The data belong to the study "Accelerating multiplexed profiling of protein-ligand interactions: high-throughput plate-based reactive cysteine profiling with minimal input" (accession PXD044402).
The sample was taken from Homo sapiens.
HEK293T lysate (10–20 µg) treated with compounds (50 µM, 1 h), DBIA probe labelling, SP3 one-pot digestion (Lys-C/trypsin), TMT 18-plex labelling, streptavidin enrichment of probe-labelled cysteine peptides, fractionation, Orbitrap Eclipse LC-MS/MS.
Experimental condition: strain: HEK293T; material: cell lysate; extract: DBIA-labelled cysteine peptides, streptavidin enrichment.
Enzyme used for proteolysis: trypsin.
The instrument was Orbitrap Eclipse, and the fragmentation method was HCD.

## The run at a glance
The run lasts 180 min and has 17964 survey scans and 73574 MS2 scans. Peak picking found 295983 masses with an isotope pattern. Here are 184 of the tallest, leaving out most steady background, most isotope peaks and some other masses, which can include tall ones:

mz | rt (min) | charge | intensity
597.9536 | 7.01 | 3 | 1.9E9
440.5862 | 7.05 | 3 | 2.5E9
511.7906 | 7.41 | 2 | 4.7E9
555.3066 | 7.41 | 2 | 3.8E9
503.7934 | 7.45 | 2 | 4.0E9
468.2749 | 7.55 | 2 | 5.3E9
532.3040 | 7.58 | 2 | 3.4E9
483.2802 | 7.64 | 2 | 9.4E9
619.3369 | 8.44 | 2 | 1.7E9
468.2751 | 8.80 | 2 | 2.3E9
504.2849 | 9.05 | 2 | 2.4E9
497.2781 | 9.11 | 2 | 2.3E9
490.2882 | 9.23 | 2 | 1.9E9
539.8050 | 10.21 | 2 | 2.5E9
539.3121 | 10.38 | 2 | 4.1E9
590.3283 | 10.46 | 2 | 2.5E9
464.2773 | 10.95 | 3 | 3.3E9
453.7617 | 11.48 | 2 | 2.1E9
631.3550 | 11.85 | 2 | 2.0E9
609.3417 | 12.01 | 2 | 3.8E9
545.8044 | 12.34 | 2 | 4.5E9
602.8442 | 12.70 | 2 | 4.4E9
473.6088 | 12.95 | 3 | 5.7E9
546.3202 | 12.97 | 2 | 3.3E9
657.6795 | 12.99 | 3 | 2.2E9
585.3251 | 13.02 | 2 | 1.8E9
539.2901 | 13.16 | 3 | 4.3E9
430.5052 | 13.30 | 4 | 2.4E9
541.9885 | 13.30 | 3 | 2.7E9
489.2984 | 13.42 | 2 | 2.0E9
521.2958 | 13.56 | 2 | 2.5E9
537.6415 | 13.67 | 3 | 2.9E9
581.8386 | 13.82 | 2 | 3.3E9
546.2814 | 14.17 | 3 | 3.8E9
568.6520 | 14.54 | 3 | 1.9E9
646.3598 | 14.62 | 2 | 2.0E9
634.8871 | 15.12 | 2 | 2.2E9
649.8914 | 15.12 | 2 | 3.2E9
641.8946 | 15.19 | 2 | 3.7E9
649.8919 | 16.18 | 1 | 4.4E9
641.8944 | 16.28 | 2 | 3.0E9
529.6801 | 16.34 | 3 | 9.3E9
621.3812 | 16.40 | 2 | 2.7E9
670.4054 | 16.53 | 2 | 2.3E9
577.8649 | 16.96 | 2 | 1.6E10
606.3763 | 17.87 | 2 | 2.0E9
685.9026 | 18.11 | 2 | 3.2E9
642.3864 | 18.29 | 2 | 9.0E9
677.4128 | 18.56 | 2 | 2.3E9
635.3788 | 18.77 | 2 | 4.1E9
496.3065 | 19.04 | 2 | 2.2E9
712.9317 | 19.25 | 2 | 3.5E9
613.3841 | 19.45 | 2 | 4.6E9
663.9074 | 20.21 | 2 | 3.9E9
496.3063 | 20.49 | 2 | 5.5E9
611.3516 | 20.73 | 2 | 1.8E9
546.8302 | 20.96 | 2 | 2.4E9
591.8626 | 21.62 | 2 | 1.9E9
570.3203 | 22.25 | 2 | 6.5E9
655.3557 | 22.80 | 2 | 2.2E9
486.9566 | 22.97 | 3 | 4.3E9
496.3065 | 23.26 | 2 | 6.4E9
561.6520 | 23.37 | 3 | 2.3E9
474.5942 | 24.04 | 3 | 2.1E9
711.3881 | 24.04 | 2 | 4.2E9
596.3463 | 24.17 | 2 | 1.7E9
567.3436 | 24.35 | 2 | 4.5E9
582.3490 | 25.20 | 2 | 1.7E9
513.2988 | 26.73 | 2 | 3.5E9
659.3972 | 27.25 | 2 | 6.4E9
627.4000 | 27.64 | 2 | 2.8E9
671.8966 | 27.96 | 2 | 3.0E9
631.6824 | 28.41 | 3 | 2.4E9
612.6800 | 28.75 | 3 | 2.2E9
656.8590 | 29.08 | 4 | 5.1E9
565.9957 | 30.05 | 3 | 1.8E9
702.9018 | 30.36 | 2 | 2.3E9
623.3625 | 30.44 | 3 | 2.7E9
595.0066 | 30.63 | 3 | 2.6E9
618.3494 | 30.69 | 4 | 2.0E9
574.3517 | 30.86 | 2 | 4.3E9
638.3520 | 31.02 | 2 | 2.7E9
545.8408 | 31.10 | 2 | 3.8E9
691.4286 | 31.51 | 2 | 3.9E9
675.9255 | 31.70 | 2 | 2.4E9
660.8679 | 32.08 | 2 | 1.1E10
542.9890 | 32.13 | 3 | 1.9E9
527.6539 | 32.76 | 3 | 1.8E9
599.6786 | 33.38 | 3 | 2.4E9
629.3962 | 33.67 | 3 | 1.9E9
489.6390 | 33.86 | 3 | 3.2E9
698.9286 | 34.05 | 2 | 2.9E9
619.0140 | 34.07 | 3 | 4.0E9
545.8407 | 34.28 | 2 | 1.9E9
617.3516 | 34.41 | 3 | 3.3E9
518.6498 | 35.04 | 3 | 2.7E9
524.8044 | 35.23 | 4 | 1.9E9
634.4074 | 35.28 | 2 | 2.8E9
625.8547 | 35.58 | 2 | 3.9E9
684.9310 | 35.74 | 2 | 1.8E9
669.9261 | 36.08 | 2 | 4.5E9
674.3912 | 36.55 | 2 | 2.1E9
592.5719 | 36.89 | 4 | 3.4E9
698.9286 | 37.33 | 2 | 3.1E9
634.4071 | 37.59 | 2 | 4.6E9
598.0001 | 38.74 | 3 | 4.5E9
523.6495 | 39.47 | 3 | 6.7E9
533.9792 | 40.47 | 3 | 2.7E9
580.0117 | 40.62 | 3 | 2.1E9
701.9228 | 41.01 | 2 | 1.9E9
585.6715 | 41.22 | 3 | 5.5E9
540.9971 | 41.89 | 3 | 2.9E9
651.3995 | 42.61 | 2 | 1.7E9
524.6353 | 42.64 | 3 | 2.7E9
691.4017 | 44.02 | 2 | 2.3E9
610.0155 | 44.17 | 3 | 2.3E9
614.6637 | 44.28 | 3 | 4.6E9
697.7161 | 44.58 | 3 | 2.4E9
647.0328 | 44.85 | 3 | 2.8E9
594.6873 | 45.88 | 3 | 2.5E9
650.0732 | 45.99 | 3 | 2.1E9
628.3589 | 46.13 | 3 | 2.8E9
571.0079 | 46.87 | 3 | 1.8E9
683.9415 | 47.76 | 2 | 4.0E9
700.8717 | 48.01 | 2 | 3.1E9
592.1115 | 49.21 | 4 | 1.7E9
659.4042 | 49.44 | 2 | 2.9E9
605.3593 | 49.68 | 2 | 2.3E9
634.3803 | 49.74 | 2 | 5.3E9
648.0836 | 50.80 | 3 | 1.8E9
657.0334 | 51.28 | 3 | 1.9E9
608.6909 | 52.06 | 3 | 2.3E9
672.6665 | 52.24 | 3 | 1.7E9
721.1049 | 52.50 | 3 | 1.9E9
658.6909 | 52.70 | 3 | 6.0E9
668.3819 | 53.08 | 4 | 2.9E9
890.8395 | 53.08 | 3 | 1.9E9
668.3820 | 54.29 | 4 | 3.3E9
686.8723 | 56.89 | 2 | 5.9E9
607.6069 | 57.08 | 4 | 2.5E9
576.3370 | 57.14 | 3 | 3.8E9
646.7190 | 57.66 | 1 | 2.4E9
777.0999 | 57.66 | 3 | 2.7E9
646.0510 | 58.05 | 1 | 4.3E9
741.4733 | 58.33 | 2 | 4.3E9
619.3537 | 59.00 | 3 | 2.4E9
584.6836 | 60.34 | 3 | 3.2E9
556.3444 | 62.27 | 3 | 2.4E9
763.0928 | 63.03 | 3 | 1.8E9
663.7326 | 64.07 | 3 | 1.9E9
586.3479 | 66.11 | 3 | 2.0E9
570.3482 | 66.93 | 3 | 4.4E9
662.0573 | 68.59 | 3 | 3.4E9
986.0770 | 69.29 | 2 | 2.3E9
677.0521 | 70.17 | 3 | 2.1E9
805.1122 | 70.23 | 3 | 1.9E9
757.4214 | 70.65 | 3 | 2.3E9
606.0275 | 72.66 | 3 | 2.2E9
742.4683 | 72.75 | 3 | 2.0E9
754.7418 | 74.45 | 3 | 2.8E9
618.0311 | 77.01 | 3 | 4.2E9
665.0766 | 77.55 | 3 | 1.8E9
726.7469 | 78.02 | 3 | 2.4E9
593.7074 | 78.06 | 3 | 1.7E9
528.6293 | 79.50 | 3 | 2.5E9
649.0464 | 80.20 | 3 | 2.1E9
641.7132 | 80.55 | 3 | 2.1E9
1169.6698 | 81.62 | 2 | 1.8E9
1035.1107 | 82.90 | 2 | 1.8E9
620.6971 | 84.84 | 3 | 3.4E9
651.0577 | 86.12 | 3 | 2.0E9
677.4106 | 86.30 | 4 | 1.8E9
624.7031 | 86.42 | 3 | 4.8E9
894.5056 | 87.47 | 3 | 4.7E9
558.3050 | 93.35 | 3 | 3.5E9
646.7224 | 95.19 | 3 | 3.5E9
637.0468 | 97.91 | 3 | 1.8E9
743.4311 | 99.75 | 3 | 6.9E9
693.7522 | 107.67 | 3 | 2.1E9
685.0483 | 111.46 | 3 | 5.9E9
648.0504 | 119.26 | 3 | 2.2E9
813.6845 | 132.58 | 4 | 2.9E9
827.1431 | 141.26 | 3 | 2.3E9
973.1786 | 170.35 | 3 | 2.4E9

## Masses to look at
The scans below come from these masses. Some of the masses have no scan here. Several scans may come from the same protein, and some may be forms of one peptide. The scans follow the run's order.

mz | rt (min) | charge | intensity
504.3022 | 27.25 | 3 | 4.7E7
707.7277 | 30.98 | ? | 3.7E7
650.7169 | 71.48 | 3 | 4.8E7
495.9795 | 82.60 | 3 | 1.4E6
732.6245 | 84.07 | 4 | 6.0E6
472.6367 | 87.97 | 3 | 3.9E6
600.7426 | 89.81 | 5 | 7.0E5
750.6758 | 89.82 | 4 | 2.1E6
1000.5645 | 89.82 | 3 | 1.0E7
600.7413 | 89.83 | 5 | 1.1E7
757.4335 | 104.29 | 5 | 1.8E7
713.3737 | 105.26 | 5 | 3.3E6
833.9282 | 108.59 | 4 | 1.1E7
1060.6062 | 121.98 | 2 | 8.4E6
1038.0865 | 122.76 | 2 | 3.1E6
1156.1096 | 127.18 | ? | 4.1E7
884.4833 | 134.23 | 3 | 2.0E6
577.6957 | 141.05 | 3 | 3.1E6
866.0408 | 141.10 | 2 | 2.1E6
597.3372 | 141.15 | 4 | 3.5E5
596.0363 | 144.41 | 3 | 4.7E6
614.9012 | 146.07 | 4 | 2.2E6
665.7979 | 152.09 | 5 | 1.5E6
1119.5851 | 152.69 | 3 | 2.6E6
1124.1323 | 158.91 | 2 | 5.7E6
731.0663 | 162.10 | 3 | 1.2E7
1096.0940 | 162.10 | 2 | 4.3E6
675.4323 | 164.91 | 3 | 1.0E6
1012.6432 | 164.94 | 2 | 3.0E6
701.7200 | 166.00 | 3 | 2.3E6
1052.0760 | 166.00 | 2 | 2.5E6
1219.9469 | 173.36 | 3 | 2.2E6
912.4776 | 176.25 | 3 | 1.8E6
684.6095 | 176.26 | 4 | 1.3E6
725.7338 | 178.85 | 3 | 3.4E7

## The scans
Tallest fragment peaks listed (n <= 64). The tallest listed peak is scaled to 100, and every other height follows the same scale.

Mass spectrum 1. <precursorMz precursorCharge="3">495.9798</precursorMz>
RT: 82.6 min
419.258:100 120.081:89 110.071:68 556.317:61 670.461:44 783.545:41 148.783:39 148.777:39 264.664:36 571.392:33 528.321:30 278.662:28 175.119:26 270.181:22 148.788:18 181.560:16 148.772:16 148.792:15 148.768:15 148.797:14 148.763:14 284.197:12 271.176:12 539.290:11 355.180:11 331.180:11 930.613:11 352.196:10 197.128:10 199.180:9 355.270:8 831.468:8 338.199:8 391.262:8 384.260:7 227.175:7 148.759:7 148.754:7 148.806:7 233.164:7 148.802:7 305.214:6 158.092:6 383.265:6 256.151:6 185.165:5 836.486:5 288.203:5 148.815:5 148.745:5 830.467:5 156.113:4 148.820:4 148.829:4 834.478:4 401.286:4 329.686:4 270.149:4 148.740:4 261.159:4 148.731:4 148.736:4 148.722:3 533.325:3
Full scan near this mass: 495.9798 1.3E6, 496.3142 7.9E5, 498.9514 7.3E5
ID: [TMTpro]-NHFLVGLLLR
Estimated confidence: 99%
Source protein: Dedicator of cytokinesis protein 9 (DOCK9, Q9BZ29)
Fragment ions: y1 at 175.12; y2 at 288.20; y3 at 401.29; y5 at 571.39; y6 at 670.46; y7 at 783.55; y8 at 930.61; b1 at 419.26; b2 at 556.32; b2^2 at 278.66; b3^2 at 352.20; y1-NH3 at 158.09; y2-NH3 at 271.18; y3-NH3 at 384.26; b2-NH3 at 539.29; b2-NH3^2 at 270.15; a1 at 391.26; a2 at 528.32; internal-LL-CO at 199.18; internal-LL at 227.18; internal-FL-CO at 233.16; internal-FL at 261.16; internal-LVG at 270.18; internal-GLL at 284.20; internal-LVGL at 383.27; imm(H) at 110.07; imm(F) at 120.08; whole tag at 305.21

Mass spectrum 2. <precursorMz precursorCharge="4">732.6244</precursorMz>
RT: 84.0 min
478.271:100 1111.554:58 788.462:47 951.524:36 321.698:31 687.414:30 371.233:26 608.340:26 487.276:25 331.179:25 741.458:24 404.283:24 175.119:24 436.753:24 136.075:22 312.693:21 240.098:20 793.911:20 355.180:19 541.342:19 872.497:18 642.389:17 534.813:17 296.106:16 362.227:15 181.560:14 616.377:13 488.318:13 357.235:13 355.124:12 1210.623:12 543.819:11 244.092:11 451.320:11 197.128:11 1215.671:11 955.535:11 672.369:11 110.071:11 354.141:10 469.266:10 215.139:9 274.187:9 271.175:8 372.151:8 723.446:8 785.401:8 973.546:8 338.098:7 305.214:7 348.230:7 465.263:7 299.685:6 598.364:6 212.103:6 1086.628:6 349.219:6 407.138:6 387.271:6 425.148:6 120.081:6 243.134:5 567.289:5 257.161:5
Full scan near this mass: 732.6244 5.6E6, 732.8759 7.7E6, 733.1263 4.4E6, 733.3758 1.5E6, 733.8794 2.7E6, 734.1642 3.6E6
ID: [TMTpro]-VHTVMTLEQQDMVC[Carbamidomethyl]YTAQTLVR
Estimated confidence: 99%
Source protein: Interleukin enhancer-binding factor 2 (ILF2, Q12905)
Fragment ions: y1 at 175.12; y2 at 274.19; y3 at 387.27; y4 at 488.32; y5 at 616.38; y6 at 687.41; y7 at 788.46; y8 at 951.52; y9 at 1111.55; y10 at 1210.62; b1 at 404.28; b2 at 541.34; b2^2 at 271.18; b3 at 642.39; b3^2 at 321.70; b4 at 741.46; b4^2 at 371.23; b5 at 872.50; b5^2 at 436.75; b6 at 973.55; b6^2 at 487.28; b7 at 1086.63; b7^2 at 543.82; b8 at 1215.67; b8^2 at 608.34; b9^2 at 672.37; b11^2 at 793.91; y2-NH3 at 257.16; y5-H2O at 598.36; y5-H2O^2 at 299.69; b3-H2O^2 at 312.69; b4-H2O at 723.45; b4-H2O^2 at 362.23; b6-H2O at 955.54; b6-H2O^2 at 478.27; b7-H2O^2 at 534.81; b11-NH3^2 at 785.40; internal-TL-H2O at 197.13; internal-TL at 215.14; internal-LE at 243.13; internal-QD at 244.09; internal-QQD at 372.15; internal-C[Carbamidomethyl]YT-H2O at 407.14; internal-C[Carbamidomethyl]YT at 425.15; imm(H) at 110.07; imm(Y) at 136.08; whole tag at 305.21

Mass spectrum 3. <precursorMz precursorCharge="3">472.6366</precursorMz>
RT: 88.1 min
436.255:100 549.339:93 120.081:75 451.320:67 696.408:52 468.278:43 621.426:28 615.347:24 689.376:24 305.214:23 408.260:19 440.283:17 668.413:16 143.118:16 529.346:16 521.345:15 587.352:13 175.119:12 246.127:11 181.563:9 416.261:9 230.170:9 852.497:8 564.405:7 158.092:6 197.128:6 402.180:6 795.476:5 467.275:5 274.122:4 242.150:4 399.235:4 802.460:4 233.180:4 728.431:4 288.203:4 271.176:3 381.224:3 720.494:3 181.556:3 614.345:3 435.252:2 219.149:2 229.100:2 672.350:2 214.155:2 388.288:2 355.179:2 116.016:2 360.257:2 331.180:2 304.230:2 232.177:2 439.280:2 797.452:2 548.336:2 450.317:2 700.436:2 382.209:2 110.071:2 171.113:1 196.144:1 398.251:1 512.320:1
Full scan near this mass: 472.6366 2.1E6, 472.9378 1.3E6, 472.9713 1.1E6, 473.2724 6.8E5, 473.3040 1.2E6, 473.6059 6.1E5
ID: [TMTpro]-MIFVGIK[TMTpro]
Estimated confidence: 99%
Source protein: Cytochrome c (CYCS, P99999)
Fragment ions: y1 at 451.32; y2 at 564.41; y3 at 621.43; y4 at 720.49; b1 at 436.26; b2 at 549.34; b3 at 696.41; b4 at 795.48; b5 at 852.50; a1 at 408.26; a2 at 521.35; a3 at 668.41; internal-GI-CO at 143.12; internal-GI at 171.11; imm(F) at 120.08; whole tag at 305.21

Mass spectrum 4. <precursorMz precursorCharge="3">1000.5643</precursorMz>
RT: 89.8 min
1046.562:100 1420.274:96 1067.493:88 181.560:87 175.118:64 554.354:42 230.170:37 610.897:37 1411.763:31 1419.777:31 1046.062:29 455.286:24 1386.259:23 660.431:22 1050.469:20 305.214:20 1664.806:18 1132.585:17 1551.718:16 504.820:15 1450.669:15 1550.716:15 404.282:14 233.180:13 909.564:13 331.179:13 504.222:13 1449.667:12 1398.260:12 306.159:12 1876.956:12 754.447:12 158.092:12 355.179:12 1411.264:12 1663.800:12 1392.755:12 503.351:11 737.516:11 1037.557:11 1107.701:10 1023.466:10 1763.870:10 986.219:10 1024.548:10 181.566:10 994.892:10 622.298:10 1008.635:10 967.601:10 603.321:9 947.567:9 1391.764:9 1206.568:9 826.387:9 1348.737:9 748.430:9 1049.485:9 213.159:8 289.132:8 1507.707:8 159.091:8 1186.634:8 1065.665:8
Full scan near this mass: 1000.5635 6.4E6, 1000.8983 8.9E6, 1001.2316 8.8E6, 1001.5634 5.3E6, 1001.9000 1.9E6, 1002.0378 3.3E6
ID: [TMTpro]-K[TMTpro]GDVVIVLTGWRPGSGFTNTMR
Estimated confidence: 99%
Source protein: Pyruvate kinase PKM (PKM, P14618)
Fragment ions: y1 at 175.12; y2 at 306.16; y5 at 622.30; y7 at 826.39; y10 at 1067.49; y19^2 at 1046.06; b1 at 737.52; b3 at 909.56; b3^2 at 455.29; b4 at 1008.64; b4^2 at 504.82; b5 at 1107.70; b5^2 at 554.35; b6^2 at 610.90; b7^2 at 660.43; y1-NH3 at 158.09; y2-NH3 at 289.13; y4-NH3 at 504.22; y10-H2O at 1049.49; y10-NH3 at 1050.47; y11-NH3 at 1206.57; y13-NH3 at 1449.67; y14-NH3 at 1550.72; y15-NH3 at 1663.80; y19-NH3^2 at 1037.56; precursor-NH3^3 at 994.89; internal-VI at 213.16; imm(W) at 159.09; whole tag at 305.21; y13-NH3 iso1 at 1450.67; y14-NH3 iso1 at 1551.72; y15-NH3 iso1 at 1664.81

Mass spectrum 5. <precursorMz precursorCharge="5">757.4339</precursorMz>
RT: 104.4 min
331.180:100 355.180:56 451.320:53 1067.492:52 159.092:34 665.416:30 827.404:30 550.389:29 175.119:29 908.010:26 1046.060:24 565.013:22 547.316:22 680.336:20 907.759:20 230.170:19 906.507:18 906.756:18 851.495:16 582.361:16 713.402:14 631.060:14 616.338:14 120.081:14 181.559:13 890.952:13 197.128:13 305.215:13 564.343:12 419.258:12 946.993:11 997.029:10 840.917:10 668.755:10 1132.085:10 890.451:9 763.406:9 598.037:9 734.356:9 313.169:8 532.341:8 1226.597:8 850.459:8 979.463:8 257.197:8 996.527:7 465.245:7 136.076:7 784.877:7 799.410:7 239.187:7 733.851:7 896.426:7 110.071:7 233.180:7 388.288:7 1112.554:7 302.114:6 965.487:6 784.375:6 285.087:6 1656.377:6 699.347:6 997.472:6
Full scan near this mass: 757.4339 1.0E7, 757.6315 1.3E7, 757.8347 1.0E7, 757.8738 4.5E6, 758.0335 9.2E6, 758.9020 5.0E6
Relative to scan 4, the neutral mass is about 783.46 Da heavier. Recurring here: that scan's y1, y10 and y19^2.
ID: [TMTpro]-GFFK[TMTpro]K[TMTpro]GDVVIVLTGWRPGSGFTNTMR
Estimated confidence: 90%
Source protein: Pyruvate kinase PKM (PKM, P14618)
Fragment ions: y1 at 175.12; y10 at 1067.49; y13^2 at 733.85; y14^2 at 784.38; y15^2 at 840.92; y16^2 at 890.45; y17^2 at 946.99; y18^2 at 996.53; y19^2 at 1046.06; y21^2 at 1132.09; b7^3 at 565.01; b8^3 at 598.04; b9^3 at 631.06; b10^3 at 668.76; imm(F) at 120.08; imm(W) at 159.09; whole tag at 305.22; y13^2 iso1 at 734.36; y14^2 iso1 at 784.88; y16^2 iso1 at 890.95; y18^2 iso1 at 997.03

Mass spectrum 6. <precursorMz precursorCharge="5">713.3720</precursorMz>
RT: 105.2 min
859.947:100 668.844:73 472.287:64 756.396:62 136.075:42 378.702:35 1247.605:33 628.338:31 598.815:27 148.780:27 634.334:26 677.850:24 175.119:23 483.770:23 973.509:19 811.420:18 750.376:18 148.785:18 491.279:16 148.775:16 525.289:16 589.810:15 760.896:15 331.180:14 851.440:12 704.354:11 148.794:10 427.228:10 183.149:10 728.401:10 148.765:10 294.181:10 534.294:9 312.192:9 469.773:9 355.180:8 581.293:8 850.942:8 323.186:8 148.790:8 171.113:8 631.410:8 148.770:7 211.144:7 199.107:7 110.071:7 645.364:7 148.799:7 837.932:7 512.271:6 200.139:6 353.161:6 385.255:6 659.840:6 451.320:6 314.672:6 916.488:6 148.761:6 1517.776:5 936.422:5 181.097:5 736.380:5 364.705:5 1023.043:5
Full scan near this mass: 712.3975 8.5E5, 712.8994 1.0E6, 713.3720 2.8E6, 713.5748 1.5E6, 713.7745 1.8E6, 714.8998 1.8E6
ID: [TMTpro]-ADHQPLTEASYVNLPTIALC[Carbamidomethyl]NTDSPLRYV
Estimated confidence: 90%
Source protein: Small ribosomal subunit protein uS2B (RPSA2, A0A8I5KQE6) (or a close relative)
Fragment ions: b2 at 491.28; b3 at 628.34; b3^2 at 314.67; b4 at 756.40; b4^2 at 378.70; b5^2 at 427.23; b6^2 at 483.77; b7^2 at 534.29; b8^2 at 598.82; b9^2 at 634.33; b10^2 at 677.85; y15-H2O^2 at 851.44; b7-H2O^2 at 525.29; b8-H2O^2 at 589.81; b10-H2O^2 at 668.84; b11-H2O^2 at 750.38; a4 at 728.40; internal-PT-CO at 171.11; internal-PT-H2O at 181.10; internal-PL-CO at 183.15; internal-PT at 199.11; internal-PL at 211.14; internal-PLT-H2O at 294.18; internal-PLT at 312.19; internal-PLTEA at 512.27; imm(H) at 110.07; imm(Y) at 136.08

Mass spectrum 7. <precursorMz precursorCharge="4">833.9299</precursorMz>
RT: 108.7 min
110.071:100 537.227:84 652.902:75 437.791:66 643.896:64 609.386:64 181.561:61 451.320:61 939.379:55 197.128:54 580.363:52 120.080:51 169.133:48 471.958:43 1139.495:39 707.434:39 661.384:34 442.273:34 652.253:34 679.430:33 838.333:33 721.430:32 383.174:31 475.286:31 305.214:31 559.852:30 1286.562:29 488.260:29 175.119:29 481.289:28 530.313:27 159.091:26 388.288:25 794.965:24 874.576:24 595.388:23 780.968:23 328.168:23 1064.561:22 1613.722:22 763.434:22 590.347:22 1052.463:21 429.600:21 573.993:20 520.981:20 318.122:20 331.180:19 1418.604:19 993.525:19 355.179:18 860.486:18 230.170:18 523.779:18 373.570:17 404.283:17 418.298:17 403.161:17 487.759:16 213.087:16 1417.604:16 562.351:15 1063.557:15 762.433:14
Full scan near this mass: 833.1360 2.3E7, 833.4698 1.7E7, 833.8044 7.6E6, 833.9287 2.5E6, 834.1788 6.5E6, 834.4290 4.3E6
ID: [TMTpro]-HK[TMTpro]PFVSHFMPVMFSLTWDMAC[Carbamidomethyl]R
Estimated confidence: 99%
Source protein: Elongation factor Tu, mitochondrial (TUFM, P49411)
Fragment ions: y1 at 175.12; y4 at 537.23; y5 at 652.25; y6 at 838.33; y7 at 939.38; y8 at 1052.46; y9 at 1139.50; y10 at 1286.56; y11 at 1417.60; y13 at 1613.72; b1 at 442.27; b2 at 874.58; b2^2 at 437.79; b4^2 at 559.85; b4^3 at 373.57; b5^2 at 609.39; b6^2 at 652.90; b7^2 at 721.43; b7^3 at 481.29; b8^2 at 794.97; b8^3 at 530.31; b9^2 at 860.49; b9^3 at 573.99; y2-NH3 at 318.12; b6-H2O^2 at 643.90; internal-PV-CO at 169.13; internal-PV at 197.13; internal-MPV at 328.17; internal-TWD at 403.16; imm(H) at 110.07; imm(F) at 120.08; imm(W) at 159.09; whole tag at 305.21; y11 iso1 at 1418.60

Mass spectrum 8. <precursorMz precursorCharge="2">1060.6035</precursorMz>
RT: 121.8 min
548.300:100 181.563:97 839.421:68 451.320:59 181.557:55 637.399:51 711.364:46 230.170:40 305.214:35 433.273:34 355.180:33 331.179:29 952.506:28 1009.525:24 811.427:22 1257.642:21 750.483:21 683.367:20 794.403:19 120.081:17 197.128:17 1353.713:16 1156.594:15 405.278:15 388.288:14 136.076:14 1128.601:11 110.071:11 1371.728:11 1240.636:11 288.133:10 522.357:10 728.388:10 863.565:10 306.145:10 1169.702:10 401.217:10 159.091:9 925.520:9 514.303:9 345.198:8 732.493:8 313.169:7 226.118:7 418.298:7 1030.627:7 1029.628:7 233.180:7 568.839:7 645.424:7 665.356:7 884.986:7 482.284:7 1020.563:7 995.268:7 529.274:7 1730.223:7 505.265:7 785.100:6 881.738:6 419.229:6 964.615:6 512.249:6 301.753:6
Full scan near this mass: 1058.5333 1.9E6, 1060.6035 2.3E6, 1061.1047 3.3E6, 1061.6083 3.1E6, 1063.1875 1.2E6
ID: [TMTpro]-QDYQLGFTLIWK[TMTpro]
Estimated confidence: 99%
Source protein: Aminoacyl tRNA synthase complex-interacting multifunctional protein 2 (AIMP2, Q13155)
Fragment ions: y1 at 451.32; y2 at 637.40; y3 at 750.48; y4 at 863.57; y5 at 964.62; b1 at 433.27; b2 at 548.30; b3 at 711.36; b4 at 839.42; b5 at 952.51; b6 at 1009.53; b7 at 1156.59; b8 at 1257.64; a1 at 405.28; a3 at 683.37; a4 at 811.43; a7 at 1128.60; internal-GFT-H2O at 288.13; internal-GFT at 306.15; internal-LGFT at 419.23; internal-TLIW at 514.30; imm(F) at 120.08; imm(Y) at 136.08; imm(W) at 159.09; whole tag at 305.21

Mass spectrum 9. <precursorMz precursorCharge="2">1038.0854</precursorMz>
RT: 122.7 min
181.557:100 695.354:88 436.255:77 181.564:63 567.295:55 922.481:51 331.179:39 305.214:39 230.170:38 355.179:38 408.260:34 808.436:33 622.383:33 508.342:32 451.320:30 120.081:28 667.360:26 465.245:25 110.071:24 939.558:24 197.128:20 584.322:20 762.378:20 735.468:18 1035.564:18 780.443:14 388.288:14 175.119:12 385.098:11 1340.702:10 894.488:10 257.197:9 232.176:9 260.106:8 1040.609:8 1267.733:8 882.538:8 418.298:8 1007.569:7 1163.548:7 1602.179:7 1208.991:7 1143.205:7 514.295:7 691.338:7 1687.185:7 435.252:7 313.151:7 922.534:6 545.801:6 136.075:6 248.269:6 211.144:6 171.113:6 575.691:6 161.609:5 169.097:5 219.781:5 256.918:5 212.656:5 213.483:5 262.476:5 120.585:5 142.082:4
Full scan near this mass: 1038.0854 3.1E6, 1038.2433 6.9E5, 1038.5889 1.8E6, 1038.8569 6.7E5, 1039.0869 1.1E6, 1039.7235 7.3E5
ID: [TMTpro]-MMQINLTGFLNGK[TMTpro]
Estimated confidence: 99%
Source protein: Serine/arginine repetitive matrix protein 1 (SRRM1, Q8IYB3)
Fragment ions: y1 at 451.32; y2 at 508.34; y3 at 622.38; y4 at 735.47; y5 at 882.54; y6 at 939.56; y7 at 1040.61; y9 at 1267.73; b1 at 436.26; b2 at 567.30; b3 at 695.35; b4 at 808.44; b5 at 922.48; b6 at 1035.56; b9 at 1340.70; y6-NH3 at 922.53; a1 at 408.26; a3 at 667.36; a4 at 780.44; a5 at 894.49; a6 at 1007.57; internal-MQ at 260.11; imm(F) at 120.08; whole tag at 305.21

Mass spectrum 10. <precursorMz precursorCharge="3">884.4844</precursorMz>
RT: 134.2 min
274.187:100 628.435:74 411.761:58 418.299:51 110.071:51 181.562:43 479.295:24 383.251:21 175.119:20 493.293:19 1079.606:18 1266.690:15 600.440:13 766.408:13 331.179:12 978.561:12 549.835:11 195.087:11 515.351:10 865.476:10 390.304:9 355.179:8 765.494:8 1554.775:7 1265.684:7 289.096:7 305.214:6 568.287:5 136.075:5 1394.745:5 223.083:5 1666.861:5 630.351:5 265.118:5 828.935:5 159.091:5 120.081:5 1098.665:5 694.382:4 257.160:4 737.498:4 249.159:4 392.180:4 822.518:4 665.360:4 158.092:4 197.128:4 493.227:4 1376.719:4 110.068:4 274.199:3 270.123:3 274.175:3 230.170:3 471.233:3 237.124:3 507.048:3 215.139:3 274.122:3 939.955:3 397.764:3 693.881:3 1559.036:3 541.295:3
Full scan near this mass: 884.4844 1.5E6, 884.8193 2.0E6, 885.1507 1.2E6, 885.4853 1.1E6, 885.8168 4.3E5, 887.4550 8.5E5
ID: [TMTpro]-LPLHGYLC[Carbamidomethyl]QWTLVTYLDVR
Estimated confidence: 99%
Source protein: Mitochondrial Rho GTPase 2 (RHOT2, Q8IXI1)
Fragment ions: y1 at 175.12; y2 at 274.19; y5 at 665.36; y6 at 766.41; y7 at 865.48; y8 at 978.56; y9 at 1079.61; y10 at 1265.68; y13 at 1666.86; b1 at 418.30; b2 at 515.35; b3 at 628.44; b4 at 765.49; b4^2 at 383.25; b5 at 822.52; b5^2 at 411.76; b6^2 at 493.29; b7 at 1098.67; b7^2 at 549.84; b9^2 at 693.88; y1-NH3 at 158.09; y2-NH3 at 257.16; y11-NH3 at 1376.72; b11-NH3^2 at 828.94; a1 at 390.30; a3 at 600.44; a4 at 737.50; internal-HG at 195.09; internal-TL-H2O at 197.13; internal-TL at 215.14; internal-TY-CO at 237.12; internal-TY at 265.12; internal-LC[Carbamidomethyl] at 274.12; internal-C[Carbamidomethyl]Q at 289.10; internal-YLD at 392.18; internal-LHGY at 471.23; internal-TYLD at 493.23; internal-PLHGY at 568.29; imm(H) at 110.07; imm(Y) at 136.08; imm(W) at 159.09; whole tag at 305.21; b9^2 iso1 at 694.38

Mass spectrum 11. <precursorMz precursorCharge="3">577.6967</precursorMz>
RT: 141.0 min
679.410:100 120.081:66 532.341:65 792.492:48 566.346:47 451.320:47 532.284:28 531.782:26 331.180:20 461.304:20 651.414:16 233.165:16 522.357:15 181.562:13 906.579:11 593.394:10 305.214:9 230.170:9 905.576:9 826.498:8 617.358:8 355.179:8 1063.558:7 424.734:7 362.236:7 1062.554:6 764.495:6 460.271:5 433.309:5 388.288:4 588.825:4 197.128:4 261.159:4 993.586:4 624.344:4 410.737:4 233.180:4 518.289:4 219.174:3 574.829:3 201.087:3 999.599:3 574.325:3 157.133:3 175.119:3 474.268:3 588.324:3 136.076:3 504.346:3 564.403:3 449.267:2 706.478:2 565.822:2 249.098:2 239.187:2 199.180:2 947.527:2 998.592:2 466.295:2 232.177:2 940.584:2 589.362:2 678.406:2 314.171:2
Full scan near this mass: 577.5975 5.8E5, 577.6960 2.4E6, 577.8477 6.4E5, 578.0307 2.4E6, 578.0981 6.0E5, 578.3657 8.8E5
ID: [TMTpro]-GVAFILFLDK[TMTpro]
Estimated confidence: 99%
Source protein: Zinc finger CCHC-type and RNA-binding motif-containing protein 1 (ZCRB1, Q8TBF4)
Fragment ions: y1 at 451.32; y2 at 566.35; y4 at 826.50; b1 at 362.24; b2 at 461.30; b3 at 532.34; b4 at 679.41; b5 at 792.49; b6 at 905.58; a2 at 433.31; a3 at 504.35; a4 at 651.41; a5 at 764.50; internal-FI-CO at 233.17; internal-FI at 261.16; imm(F) at 120.08; whole tag at 305.21

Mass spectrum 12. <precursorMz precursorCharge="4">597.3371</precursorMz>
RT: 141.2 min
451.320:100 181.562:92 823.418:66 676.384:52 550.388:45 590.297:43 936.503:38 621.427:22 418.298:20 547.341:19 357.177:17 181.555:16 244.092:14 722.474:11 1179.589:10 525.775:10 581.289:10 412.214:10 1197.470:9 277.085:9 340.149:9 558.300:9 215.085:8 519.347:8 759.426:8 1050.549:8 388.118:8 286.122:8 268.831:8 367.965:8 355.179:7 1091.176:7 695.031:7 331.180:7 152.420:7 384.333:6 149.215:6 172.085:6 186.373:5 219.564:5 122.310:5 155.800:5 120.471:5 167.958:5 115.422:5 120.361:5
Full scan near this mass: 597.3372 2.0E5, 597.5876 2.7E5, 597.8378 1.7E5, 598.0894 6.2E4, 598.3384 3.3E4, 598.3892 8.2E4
ID: [TMTpro]-LEEM[Oxidation]INELAVAMTAVK[TMTpro]
Estimated confidence: 99%
Source protein: Transmembrane emp24 domain-containing protein 2 (TMED2, Q15363)
Fragment ions: y1 at 451.32; y2 at 550.39; y3 at 621.43; y4 at 722.47; b1 at 418.30; b2 at 547.34; b3 at 676.38; b4 at 823.42; b5 at 936.50; b6 at 1050.55; b7 at 1179.59; b4-CH4SO at 759.43; a2 at 519.35; internal-NE at 244.09; internal-EM[Oxidation] at 277.09; internal-INE at 357.18

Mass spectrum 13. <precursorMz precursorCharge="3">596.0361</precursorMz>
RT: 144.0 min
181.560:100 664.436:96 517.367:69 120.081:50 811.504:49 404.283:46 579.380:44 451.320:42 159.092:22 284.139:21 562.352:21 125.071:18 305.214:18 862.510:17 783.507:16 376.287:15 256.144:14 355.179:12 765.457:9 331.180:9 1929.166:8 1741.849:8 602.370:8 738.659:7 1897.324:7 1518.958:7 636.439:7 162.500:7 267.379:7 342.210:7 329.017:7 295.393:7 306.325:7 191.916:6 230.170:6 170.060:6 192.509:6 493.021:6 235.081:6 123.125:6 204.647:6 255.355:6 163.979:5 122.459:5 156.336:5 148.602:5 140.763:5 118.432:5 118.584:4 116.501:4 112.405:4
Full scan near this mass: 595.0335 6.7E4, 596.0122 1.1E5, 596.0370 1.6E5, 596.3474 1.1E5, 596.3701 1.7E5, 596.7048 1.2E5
ID: [TMTpro]-VIFFLPWQK[TMTpro]
Estimated confidence: 99%
Source protein: Glycerol-3-phosphate dehydrogenase, mitochondrial (GPD2, P43304)
Fragment ions: y1 at 451.32; y2 at 579.38; y3 at 765.46; y4 at 862.51; b1 at 404.28; b2 at 517.37; b3 at 664.44; b4 at 811.50; y2-NH3 at 562.35; a1 at 376.29; a3 at 636.44; a4 at 783.51; internal-PW-CO at 256.14; internal-PW at 284.14; imm(F) at 120.08; imm(W) at 159.09; whole tag at 305.21

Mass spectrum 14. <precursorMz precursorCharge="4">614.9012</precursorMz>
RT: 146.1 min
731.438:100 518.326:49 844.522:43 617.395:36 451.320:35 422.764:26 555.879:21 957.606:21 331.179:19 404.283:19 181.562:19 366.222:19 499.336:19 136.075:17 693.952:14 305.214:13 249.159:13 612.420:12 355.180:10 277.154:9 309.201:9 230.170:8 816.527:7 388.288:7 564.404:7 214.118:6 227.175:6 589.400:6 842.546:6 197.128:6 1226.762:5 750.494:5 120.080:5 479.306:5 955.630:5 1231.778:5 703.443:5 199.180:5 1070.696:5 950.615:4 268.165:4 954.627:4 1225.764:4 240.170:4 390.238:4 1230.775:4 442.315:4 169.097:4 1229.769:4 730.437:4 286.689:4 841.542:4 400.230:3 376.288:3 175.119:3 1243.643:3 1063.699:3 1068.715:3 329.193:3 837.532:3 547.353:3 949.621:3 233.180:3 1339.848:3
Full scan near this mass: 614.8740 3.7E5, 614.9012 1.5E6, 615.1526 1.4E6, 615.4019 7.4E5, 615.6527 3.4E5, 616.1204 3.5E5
ID: [TMTpro]-VNVNLLIYLLNK[TMTpro]K[TMTpro]
Estimated confidence: 99%
Source protein: Ras GTPase-activating-like protein IQGAP2 (IQGAP2, Q13576)
Fragment ions: y1 at 451.32; y2^2 at 442.32; y3^2 at 499.34; y4^2 at 555.88; y5^2 at 612.42; y6^2 at 693.95; y7^2 at 750.49; b1 at 404.28; b2 at 518.33; b3 at 617.40; b4 at 731.44; b5 at 844.52; b6 at 957.61; b7 at 1070.70; a1 at 376.29; a3 at 589.40; a4 at 703.44; a5 at 816.53; internal-LL-CO at 199.18; internal-NV at 214.12; internal-LL at 227.18; internal-IY-CO at 249.16; internal-IY at 277.15; internal-LIY at 390.24; internal-NK[TMTpro] at 547.35; imm(Y) at 136.08; whole tag at 305.21

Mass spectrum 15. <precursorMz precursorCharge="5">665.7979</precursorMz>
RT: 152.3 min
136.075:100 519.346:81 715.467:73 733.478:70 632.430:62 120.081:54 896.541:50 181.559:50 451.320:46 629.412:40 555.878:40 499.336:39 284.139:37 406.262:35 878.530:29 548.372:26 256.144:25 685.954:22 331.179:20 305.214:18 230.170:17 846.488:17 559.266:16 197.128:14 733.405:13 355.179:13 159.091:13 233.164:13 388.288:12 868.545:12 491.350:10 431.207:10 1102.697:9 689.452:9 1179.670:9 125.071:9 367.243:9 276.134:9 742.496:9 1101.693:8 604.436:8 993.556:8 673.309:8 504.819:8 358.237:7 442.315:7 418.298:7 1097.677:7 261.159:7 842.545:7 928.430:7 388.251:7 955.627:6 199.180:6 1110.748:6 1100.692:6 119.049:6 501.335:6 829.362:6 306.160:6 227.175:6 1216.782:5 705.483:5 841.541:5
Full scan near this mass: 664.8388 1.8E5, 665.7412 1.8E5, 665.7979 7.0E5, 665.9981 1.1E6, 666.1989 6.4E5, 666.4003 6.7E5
ID: [TMTpro]-TIITYPWFQNSSVILFLNK[TMTpro]K[TMTpro]
Estimated confidence: 99%
Source protein: Guanine nucleotide-binding protein subunit alpha-11 (GNA11, P29992) (or a close relative)
Fragment ions: y1 at 451.32; y2^2 at 442.32; y3^2 at 499.34; y4 at 1110.75; y4^2 at 555.88; y5^2 at 629.41; y6^2 at 685.95; y7^2 at 742.50; b1 at 406.26; b2 at 519.35; b3 at 632.43; b4 at 733.48; b5 at 896.54; b7 at 1179.67; b2-H2O at 501.34; b4-H2O at 715.47; b5-H2O at 878.53; a2 at 491.35; a3 at 604.44; a4 at 705.48; a5 at 868.55; internal-II-CO at 199.18; internal-II at 227.18; internal-LF-CO at 233.16; internal-PW-CO at 256.14; internal-LF at 261.16; internal-FQ at 276.13; internal-PW at 284.14; internal-PWF at 431.21; internal-PWFQ at 559.27; internal-PWFQN at 673.31; imm(F) at 120.08; imm(Y) at 136.08; imm(W) at 159.09; whole tag at 305.21

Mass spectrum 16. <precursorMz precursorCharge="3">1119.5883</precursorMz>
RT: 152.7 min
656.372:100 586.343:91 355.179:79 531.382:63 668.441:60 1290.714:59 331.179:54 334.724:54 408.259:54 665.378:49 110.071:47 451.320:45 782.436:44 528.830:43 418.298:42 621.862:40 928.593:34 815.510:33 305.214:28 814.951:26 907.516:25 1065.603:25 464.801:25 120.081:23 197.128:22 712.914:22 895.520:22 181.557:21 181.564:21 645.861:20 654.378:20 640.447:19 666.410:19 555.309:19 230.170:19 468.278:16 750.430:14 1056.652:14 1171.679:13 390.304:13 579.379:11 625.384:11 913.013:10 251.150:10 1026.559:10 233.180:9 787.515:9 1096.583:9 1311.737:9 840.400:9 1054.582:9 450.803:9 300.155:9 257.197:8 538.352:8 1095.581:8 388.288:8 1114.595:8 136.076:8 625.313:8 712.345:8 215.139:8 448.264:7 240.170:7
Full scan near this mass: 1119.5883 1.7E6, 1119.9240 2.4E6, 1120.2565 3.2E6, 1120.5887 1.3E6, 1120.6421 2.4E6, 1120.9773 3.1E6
ID: [TMTpro]-YSVQLMSFVYNLSDTHLFPNASSK[TMTpro]
Estimated confidence: 90%
Source protein: Lysosome-associated membrane glycoprotein 1 (LAMP1, P11279)
Fragment ions: y1 at 451.32; y2 at 538.35; y3 at 625.38; y6 at 907.52; y7 at 1054.58; b1 at 468.28; b2 at 555.31; b3 at 654.38; b4 at 782.44; b5 at 895.52; b6 at 1026.56; b7-H2O at 1095.58; imm(H) at 110.07; imm(F) at 120.08; imm(Y) at 136.08; whole tag at 305.21; b7-H2O iso1 at 1096.58

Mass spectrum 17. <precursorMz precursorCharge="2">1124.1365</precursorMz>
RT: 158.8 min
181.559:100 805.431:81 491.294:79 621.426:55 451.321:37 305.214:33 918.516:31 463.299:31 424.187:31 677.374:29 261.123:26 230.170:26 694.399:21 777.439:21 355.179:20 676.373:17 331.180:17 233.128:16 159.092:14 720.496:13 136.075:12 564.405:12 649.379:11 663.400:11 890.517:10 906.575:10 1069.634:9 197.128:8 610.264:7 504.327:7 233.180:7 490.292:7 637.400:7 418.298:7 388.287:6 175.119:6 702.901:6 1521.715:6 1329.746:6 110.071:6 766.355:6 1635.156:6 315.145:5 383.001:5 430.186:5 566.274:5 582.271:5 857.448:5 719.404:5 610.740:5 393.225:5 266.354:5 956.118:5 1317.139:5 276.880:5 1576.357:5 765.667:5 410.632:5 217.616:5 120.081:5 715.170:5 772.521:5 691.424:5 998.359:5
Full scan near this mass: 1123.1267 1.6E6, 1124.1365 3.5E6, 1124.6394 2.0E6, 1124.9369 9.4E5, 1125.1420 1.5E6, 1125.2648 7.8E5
ID: [TMTpro]-WWQLPYYWVGIK[TMTpro]
Estimated confidence: 99%
Source protein: Glycerol-3-phosphate dehydrogenase, mitochondrial (GPD2, P43304)
Fragment ions: y1 at 451.32; y2 at 564.41; y3 at 621.43; y4 at 720.50; y5 at 906.58; y6 at 1069.63; y8 at 1329.75; b1 at 491.29; b2 at 677.37; b3 at 805.43; b4 at 918.52; a1 at 463.30; a2 at 649.38; a3 at 777.44; a4 at 890.52; internal-PY-CO at 233.13; internal-PY at 261.12; internal-WQ at 315.15; internal-PYY at 424.19; internal-PYYW at 610.26; internal-PYYWVG at 766.36; imm(Y) at 136.08; imm(W) at 159.09; whole tag at 305.21

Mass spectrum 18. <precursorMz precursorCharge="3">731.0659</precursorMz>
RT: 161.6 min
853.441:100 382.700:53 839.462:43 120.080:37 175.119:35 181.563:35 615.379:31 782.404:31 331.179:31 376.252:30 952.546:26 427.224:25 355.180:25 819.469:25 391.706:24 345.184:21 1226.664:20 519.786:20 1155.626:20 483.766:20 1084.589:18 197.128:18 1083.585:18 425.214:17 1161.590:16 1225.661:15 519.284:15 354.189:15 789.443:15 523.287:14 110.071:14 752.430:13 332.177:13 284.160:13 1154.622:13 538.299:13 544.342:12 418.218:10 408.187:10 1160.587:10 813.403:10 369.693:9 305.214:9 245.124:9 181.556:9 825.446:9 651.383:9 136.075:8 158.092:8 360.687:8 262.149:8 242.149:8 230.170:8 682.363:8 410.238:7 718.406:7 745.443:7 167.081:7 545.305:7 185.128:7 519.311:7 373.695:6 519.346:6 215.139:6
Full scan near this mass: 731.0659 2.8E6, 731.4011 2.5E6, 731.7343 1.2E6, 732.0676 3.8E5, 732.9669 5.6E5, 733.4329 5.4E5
ID: [TMTpro]-AM[Oxidation]TTGAIAAMLSTILYSR
Estimated confidence: 99%
Source protein: Proteasome subunit beta type-1 (PSMB1, P20618)
Fragment ions: y1 at 175.12; y2 at 262.15; y3 at 425.21; y4 at 538.30; y5 at 651.38; y6 at 752.43; y7 at 839.46; y8 at 952.55; y9 at 1083.59; y10 at 1154.62; y11 at 1225.66; b1 at 376.25; b2 at 523.29; b5 at 782.40; b6 at 853.44; y1-NH3 at 158.09; y2-NH3 at 245.12; y3-NH3 at 408.19; b5-CH4SO at 718.41; b6-CH4SO at 789.44; a6 at 825.45; internal-GAI at 242.15; imm(Y) at 136.08; whole tag at 305.21; y9 iso1 at 1084.59; y11 iso1 at 1226.66

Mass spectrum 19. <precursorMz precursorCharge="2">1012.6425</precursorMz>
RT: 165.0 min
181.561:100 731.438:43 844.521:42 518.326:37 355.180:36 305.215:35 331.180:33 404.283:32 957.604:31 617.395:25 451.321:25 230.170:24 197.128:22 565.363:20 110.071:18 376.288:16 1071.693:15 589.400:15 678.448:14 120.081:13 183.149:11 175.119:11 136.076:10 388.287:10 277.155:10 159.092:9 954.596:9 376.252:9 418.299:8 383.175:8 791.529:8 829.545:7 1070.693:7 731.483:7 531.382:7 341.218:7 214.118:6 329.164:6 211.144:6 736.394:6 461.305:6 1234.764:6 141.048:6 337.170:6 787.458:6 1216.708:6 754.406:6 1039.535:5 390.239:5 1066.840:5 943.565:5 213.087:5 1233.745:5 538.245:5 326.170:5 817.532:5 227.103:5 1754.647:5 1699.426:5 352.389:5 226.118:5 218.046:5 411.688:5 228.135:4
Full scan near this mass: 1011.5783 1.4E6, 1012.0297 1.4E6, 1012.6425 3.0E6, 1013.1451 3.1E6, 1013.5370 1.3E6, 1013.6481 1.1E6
Compared with scan 14, this peptide measures about 432.31 Da lighter. The peaks in common include that scan's b1, b2, b3, b4, b5, b6, b7 and y1.
ID: [TMTpro]-VNVNLLIYLLNK[TMTpro]
Estimated confidence: 99%
Source protein: Ras GTPase-activating-like protein IQGAP2 (IQGAP2, Q13576)
Fragment ions: y1 at 451.32; y2 at 565.36; y3 at 678.45; y4 at 791.53; y5 at 954.60; b1 at 404.28; b2 at 518.33; b3 at 617.40; b4 at 731.44; b5 at 844.52; b6 at 957.60; b7 at 1070.69; b8 at 1233.75; a1 at 376.29; a3 at 589.40; internal-NLL at 341.22; internal-LIY at 390.24; imm(Y) at 136.08; whole tag at 305.22

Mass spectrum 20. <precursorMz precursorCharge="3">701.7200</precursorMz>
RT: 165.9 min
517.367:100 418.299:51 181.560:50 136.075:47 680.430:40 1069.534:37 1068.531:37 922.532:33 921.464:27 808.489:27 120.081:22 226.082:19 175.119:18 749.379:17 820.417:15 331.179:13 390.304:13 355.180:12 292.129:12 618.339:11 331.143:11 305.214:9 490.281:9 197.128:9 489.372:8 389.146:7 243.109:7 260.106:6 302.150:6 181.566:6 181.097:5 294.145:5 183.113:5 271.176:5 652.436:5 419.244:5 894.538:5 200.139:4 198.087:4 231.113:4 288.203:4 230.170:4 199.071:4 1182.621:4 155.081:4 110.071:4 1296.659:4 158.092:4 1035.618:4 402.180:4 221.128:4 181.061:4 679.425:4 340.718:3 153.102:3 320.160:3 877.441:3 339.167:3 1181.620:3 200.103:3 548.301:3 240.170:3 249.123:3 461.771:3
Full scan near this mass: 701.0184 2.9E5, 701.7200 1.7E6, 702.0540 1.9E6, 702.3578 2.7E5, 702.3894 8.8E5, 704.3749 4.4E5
ID: [TMTpro]-LVYQNIFTAMQAMIR
Estimated confidence: 99%
Source protein: Guanine nucleotide-binding protein subunit alpha-11 (GNA11, P29992) (or a close relative)
Fragment ions: y1 at 175.12; y2 at 288.20; y3 at 419.24; y4 at 490.28; y5 at 618.34; y6 at 749.38; y7 at 820.42; y8 at 921.46; y9 at 1068.53; y10 at 1181.62; b1 at 418.30; b2 at 517.37; b3 at 680.43; b4 at 808.49; b5 at 922.53; b6 at 1035.62; y1-NH3 at 158.09; y2-NH3 at 271.18; a1 at 390.30; a2 at 489.37; a3 at 652.44; a5 at 894.54; internal-QA at 200.10; internal-FT-CO at 221.13; internal-FT-H2O at 231.11; internal-QN at 243.11; internal-FT at 249.12; internal-MQ at 260.11; internal-YQ at 292.13; internal-FTA-H2O at 302.15; internal-FTA at 320.16; internal-AMQ at 331.14; internal-AMQA at 402.18; imm(F) at 120.08; imm(Y) at 136.08; whole tag at 305.21; y9 iso1 at 1069.53; y10 iso1 at 1182.62

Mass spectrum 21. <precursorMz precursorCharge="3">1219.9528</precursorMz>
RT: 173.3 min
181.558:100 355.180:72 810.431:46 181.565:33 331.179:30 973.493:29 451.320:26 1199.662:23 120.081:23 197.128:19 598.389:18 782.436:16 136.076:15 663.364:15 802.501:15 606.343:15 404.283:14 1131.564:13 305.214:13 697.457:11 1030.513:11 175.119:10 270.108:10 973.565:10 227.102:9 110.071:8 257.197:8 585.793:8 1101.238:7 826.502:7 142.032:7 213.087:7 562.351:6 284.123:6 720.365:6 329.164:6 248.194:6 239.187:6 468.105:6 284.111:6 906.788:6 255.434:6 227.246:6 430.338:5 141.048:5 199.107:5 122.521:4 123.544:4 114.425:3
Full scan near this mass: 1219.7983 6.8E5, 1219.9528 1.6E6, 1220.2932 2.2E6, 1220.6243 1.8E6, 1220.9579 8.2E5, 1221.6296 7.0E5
ID: not identified

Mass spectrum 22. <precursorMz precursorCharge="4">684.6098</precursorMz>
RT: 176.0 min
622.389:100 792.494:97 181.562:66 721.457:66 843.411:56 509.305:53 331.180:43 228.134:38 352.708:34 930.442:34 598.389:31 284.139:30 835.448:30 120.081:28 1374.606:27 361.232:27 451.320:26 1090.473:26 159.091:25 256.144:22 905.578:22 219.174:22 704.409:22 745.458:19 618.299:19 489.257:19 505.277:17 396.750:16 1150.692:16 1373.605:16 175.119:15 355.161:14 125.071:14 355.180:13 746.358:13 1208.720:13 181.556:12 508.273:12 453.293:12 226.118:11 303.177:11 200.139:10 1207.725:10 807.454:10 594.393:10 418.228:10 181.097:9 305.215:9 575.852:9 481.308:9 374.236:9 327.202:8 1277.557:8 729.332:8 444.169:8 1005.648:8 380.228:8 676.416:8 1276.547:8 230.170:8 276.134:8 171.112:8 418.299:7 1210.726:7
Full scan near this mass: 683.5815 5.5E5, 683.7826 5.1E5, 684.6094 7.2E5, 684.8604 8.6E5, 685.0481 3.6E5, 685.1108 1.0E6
ID: [TMTpro]-GFLVALVQVMPWC[Carbamidomethyl]SPQEWQR
Estimated confidence: 99%
Source protein: Gem-associated protein 4 (GEMIN4, P57678)
Fragment ions: y1 at 175.12; y2 at 303.18; y3 at 489.26; y4 at 618.30; y5 at 746.36; y6 at 843.41; y7 at 930.44; y8 at 1090.47; y9 at 1276.55; y10 at 1373.61; b2 at 509.31; b3 at 622.39; b4 at 721.46; b5 at 792.49; b6 at 905.58; y5-NH3 at 729.33; a2 at 481.31; a3 at 594.39; internal-VA at 171.11; internal-VQ-CO at 200.14; internal-PQ at 226.12; internal-VQ at 228.13; internal-PW-CO at 256.14; internal-PW at 284.14; internal-VQV at 327.20; internal-PQE at 355.16; internal-PWC[Carbamidomethyl] at 444.17; imm(F) at 120.08; imm(W) at 159.09; whole tag at 305.22; y9 iso1 at 1277.56

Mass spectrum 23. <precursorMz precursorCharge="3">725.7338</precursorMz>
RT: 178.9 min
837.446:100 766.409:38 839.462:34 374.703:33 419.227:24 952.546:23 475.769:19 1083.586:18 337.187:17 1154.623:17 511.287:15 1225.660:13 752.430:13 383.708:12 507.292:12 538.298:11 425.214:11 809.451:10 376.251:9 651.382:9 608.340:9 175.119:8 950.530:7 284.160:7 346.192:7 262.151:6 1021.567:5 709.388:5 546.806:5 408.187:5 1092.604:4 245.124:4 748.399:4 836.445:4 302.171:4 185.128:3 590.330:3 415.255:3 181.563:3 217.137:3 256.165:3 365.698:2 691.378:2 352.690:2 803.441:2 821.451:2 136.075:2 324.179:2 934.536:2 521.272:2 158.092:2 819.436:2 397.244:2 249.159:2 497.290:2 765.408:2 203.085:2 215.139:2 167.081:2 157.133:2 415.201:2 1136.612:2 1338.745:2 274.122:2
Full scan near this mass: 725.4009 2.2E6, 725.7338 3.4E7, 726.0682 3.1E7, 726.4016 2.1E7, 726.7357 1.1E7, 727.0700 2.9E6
Relative to scan 18, this peptide measures about 16.00 Da lighter. Shared peaks include scan 18's y4, y5, y6, y7, y8, y9, y10 and y11. Shifted by that mass: scan 18's b2 to 507.29, b5 to 766.41, b6 to 837.45.
ID: [TMTpro]-AMTTGAIAAMLSTILYSR
Estimated confidence: 99%
Source protein: Proteasome subunit beta type-1 (PSMB1, P20618)
Fragment ions: y1 at 175.12; y2 at 262.15; y3 at 425.21; y4 at 538.30; y5 at 651.38; y6 at 752.43; y7 at 839.46; y8 at 952.55; y9 at 1083.59; y10 at 1154.62; y11 at 1225.66; y12 at 1338.75; b1 at 376.25; b2 at 507.29; b3 at 608.34; b4 at 709.39; b5 at 766.41; b6 at 837.45; b7 at 950.53; b8 at 1021.57; b9 at 1092.60; y1-NH3 at 158.09; y2-NH3 at 245.12; y3-NH3 at 408.19; y4-NH3 at 521.27; y7-H2O at 821.45; y8-H2O at 934.54; y10-H2O at 1136.61; b3-H2O at 590.33; b4-H2O at 691.38; b5-H2O at 748.40; b6-H2O at 819.44; a6 at 809.45; internal-AI-CO at 157.13; internal-AI at 185.13; internal-AM at 203.09; internal-TI at 215.14; internal-AIA at 256.17; internal-AAM at 274.12; internal-LST-H2O at 284.16; internal-LST at 302.17; internal-LSTI at 415.26; imm(Y) at 136.08

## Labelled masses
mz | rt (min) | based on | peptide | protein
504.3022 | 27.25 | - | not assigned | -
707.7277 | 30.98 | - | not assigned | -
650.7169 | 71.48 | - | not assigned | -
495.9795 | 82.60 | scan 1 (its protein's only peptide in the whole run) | [TMTpro]-NHFLVGLLLR | DOCK9 (rests on one peptide)
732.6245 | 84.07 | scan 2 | [TMTpro]-VHTVMTLEQQDMVC[Carbamidomethyl]YTAQTLVR | ILF2
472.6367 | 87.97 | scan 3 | [TMTpro]-MIFVGIK[TMTpro] | CYCS
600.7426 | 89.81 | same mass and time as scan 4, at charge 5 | [TMTpro]-K[TMTpro]GDVVIVLTGWRPGSGFTNTMR | PKM
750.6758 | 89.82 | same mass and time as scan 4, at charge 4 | [TMTpro]-K[TMTpro]GDVVIVLTGWRPGSGFTNTMR | PKM
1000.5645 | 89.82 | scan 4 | [TMTpro]-K[TMTpro]GDVVIVLTGWRPGSGFTNTMR | PKM
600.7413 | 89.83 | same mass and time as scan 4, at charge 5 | [TMTpro]-K[TMTpro]GDVVIVLTGWRPGSGFTNTMR | PKM
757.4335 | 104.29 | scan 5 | [TMTpro]-GFFK[TMTpro]K[TMTpro]GDVVIVLTGWRPGSGFTNTMR | PKM
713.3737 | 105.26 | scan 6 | [TMTpro]-ADHQPLTEASYVNLPTIALC[Carbamidomethyl]NTDSPLRYV | RPSA2 (or a close relative)
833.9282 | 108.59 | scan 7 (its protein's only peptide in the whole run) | [TMTpro]-HK[TMTpro]PFVSHFMPVMFSLTWDMAC[Carbamidomethyl]R | TUFM (rests on one peptide)
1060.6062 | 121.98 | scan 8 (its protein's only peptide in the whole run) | [TMTpro]-QDYQLGFTLIWK[TMTpro] | AIMP2 (rests on one peptide)
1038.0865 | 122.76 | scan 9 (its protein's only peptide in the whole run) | [TMTpro]-MMQINLTGFLNGK[TMTpro] | SRRM1 (rests on one peptide)
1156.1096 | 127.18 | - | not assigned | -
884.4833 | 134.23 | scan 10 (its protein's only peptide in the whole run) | [TMTpro]-LPLHGYLC[Carbamidomethyl]QWTLVTYLDVR | RHOT2 (rests on one peptide)
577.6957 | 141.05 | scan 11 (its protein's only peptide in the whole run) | [TMTpro]-GVAFILFLDK[TMTpro] | ZCRB1 (rests on one peptide)
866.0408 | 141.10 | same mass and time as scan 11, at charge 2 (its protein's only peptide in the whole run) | [TMTpro]-GVAFILFLDK[TMTpro] | ZCRB1 (rests on one peptide)
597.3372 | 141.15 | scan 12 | [TMTpro]-LEEM[Oxidation]INELAVAMTAVK[TMTpro] | TMED2
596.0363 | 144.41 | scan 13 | [TMTpro]-VIFFLPWQK[TMTpro] | GPD2
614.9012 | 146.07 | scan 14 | [TMTpro]-VNVNLLIYLLNK[TMTpro]K[TMTpro] | IQGAP2
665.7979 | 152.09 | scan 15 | [TMTpro]-TIITYPWFQNSSVILFLNK[TMTpro]K[TMTpro] | GNA11 (or a close relative)
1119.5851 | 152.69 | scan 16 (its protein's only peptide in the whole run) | [TMTpro]-YSVQLMSFVYNLSDTHLFPNASSK[TMTpro] | LAMP1 (rests on one peptide)
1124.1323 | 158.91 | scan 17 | [TMTpro]-WWQLPYYWVGIK[TMTpro] | GPD2
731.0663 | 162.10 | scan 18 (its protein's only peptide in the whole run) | [TMTpro]-AM[Oxidation]TTGAIAAMLSTILYSR | PSMB1 (rests on one peptide)
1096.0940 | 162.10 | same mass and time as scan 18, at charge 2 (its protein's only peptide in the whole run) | [TMTpro]-AM[Oxidation]TTGAIAAMLSTILYSR | PSMB1 (rests on one peptide)
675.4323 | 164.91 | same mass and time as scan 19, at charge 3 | [TMTpro]-VNVNLLIYLLNK[TMTpro] | IQGAP2
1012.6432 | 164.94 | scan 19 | [TMTpro]-VNVNLLIYLLNK[TMTpro] | IQGAP2
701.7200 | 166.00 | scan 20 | [TMTpro]-LVYQNIFTAMQAMIR | GNA11 (or a close relative)
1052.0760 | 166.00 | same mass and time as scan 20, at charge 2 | [TMTpro]-LVYQNIFTAMQAMIR | GNA11 (or a close relative)
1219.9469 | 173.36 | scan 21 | not assigned | -
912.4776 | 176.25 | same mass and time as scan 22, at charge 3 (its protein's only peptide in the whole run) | [TMTpro]-GFLVALVQVMPWC[Carbamidomethyl]SPQEWQR | GEMIN4 (rests on one peptide)
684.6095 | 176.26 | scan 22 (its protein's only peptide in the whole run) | [TMTpro]-GFLVALVQVMPWC[Carbamidomethyl]SPQEWQR | GEMIN4 (rests on one peptide)
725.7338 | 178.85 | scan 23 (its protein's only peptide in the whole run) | [TMTpro]-AMTTGAIAAMLSTILYSR | PSMB1 (rests on one peptide)

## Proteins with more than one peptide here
- Scans 4 and 5: 2 peptides of Pyruvate kinase PKM (PKM, P14618). These scans cover residues 501-526 of its 531 residues.
- Scans 13 and 17: 2 peptides of Glycerol-3-phosphate dehydrogenase, mitochondrial (GPD2, P43304). These scans cover residues 167-178 and 340-348 of its 727 residues.
- Scans 14 and 19: 2 peptides of Ras GTPase-activating-like protein IQGAP2 (IQGAP2, Q13576). These scans cover residues 1559-1571 of its 1575 residues.
- Scans 15 and 20: 2 peptides of Guanine nucleotide-binding protein subunit alpha-11 (GNA11, P29992). These scans cover residues 78-92 and 257-276 of its 359 residues. Each could also come from a close relative.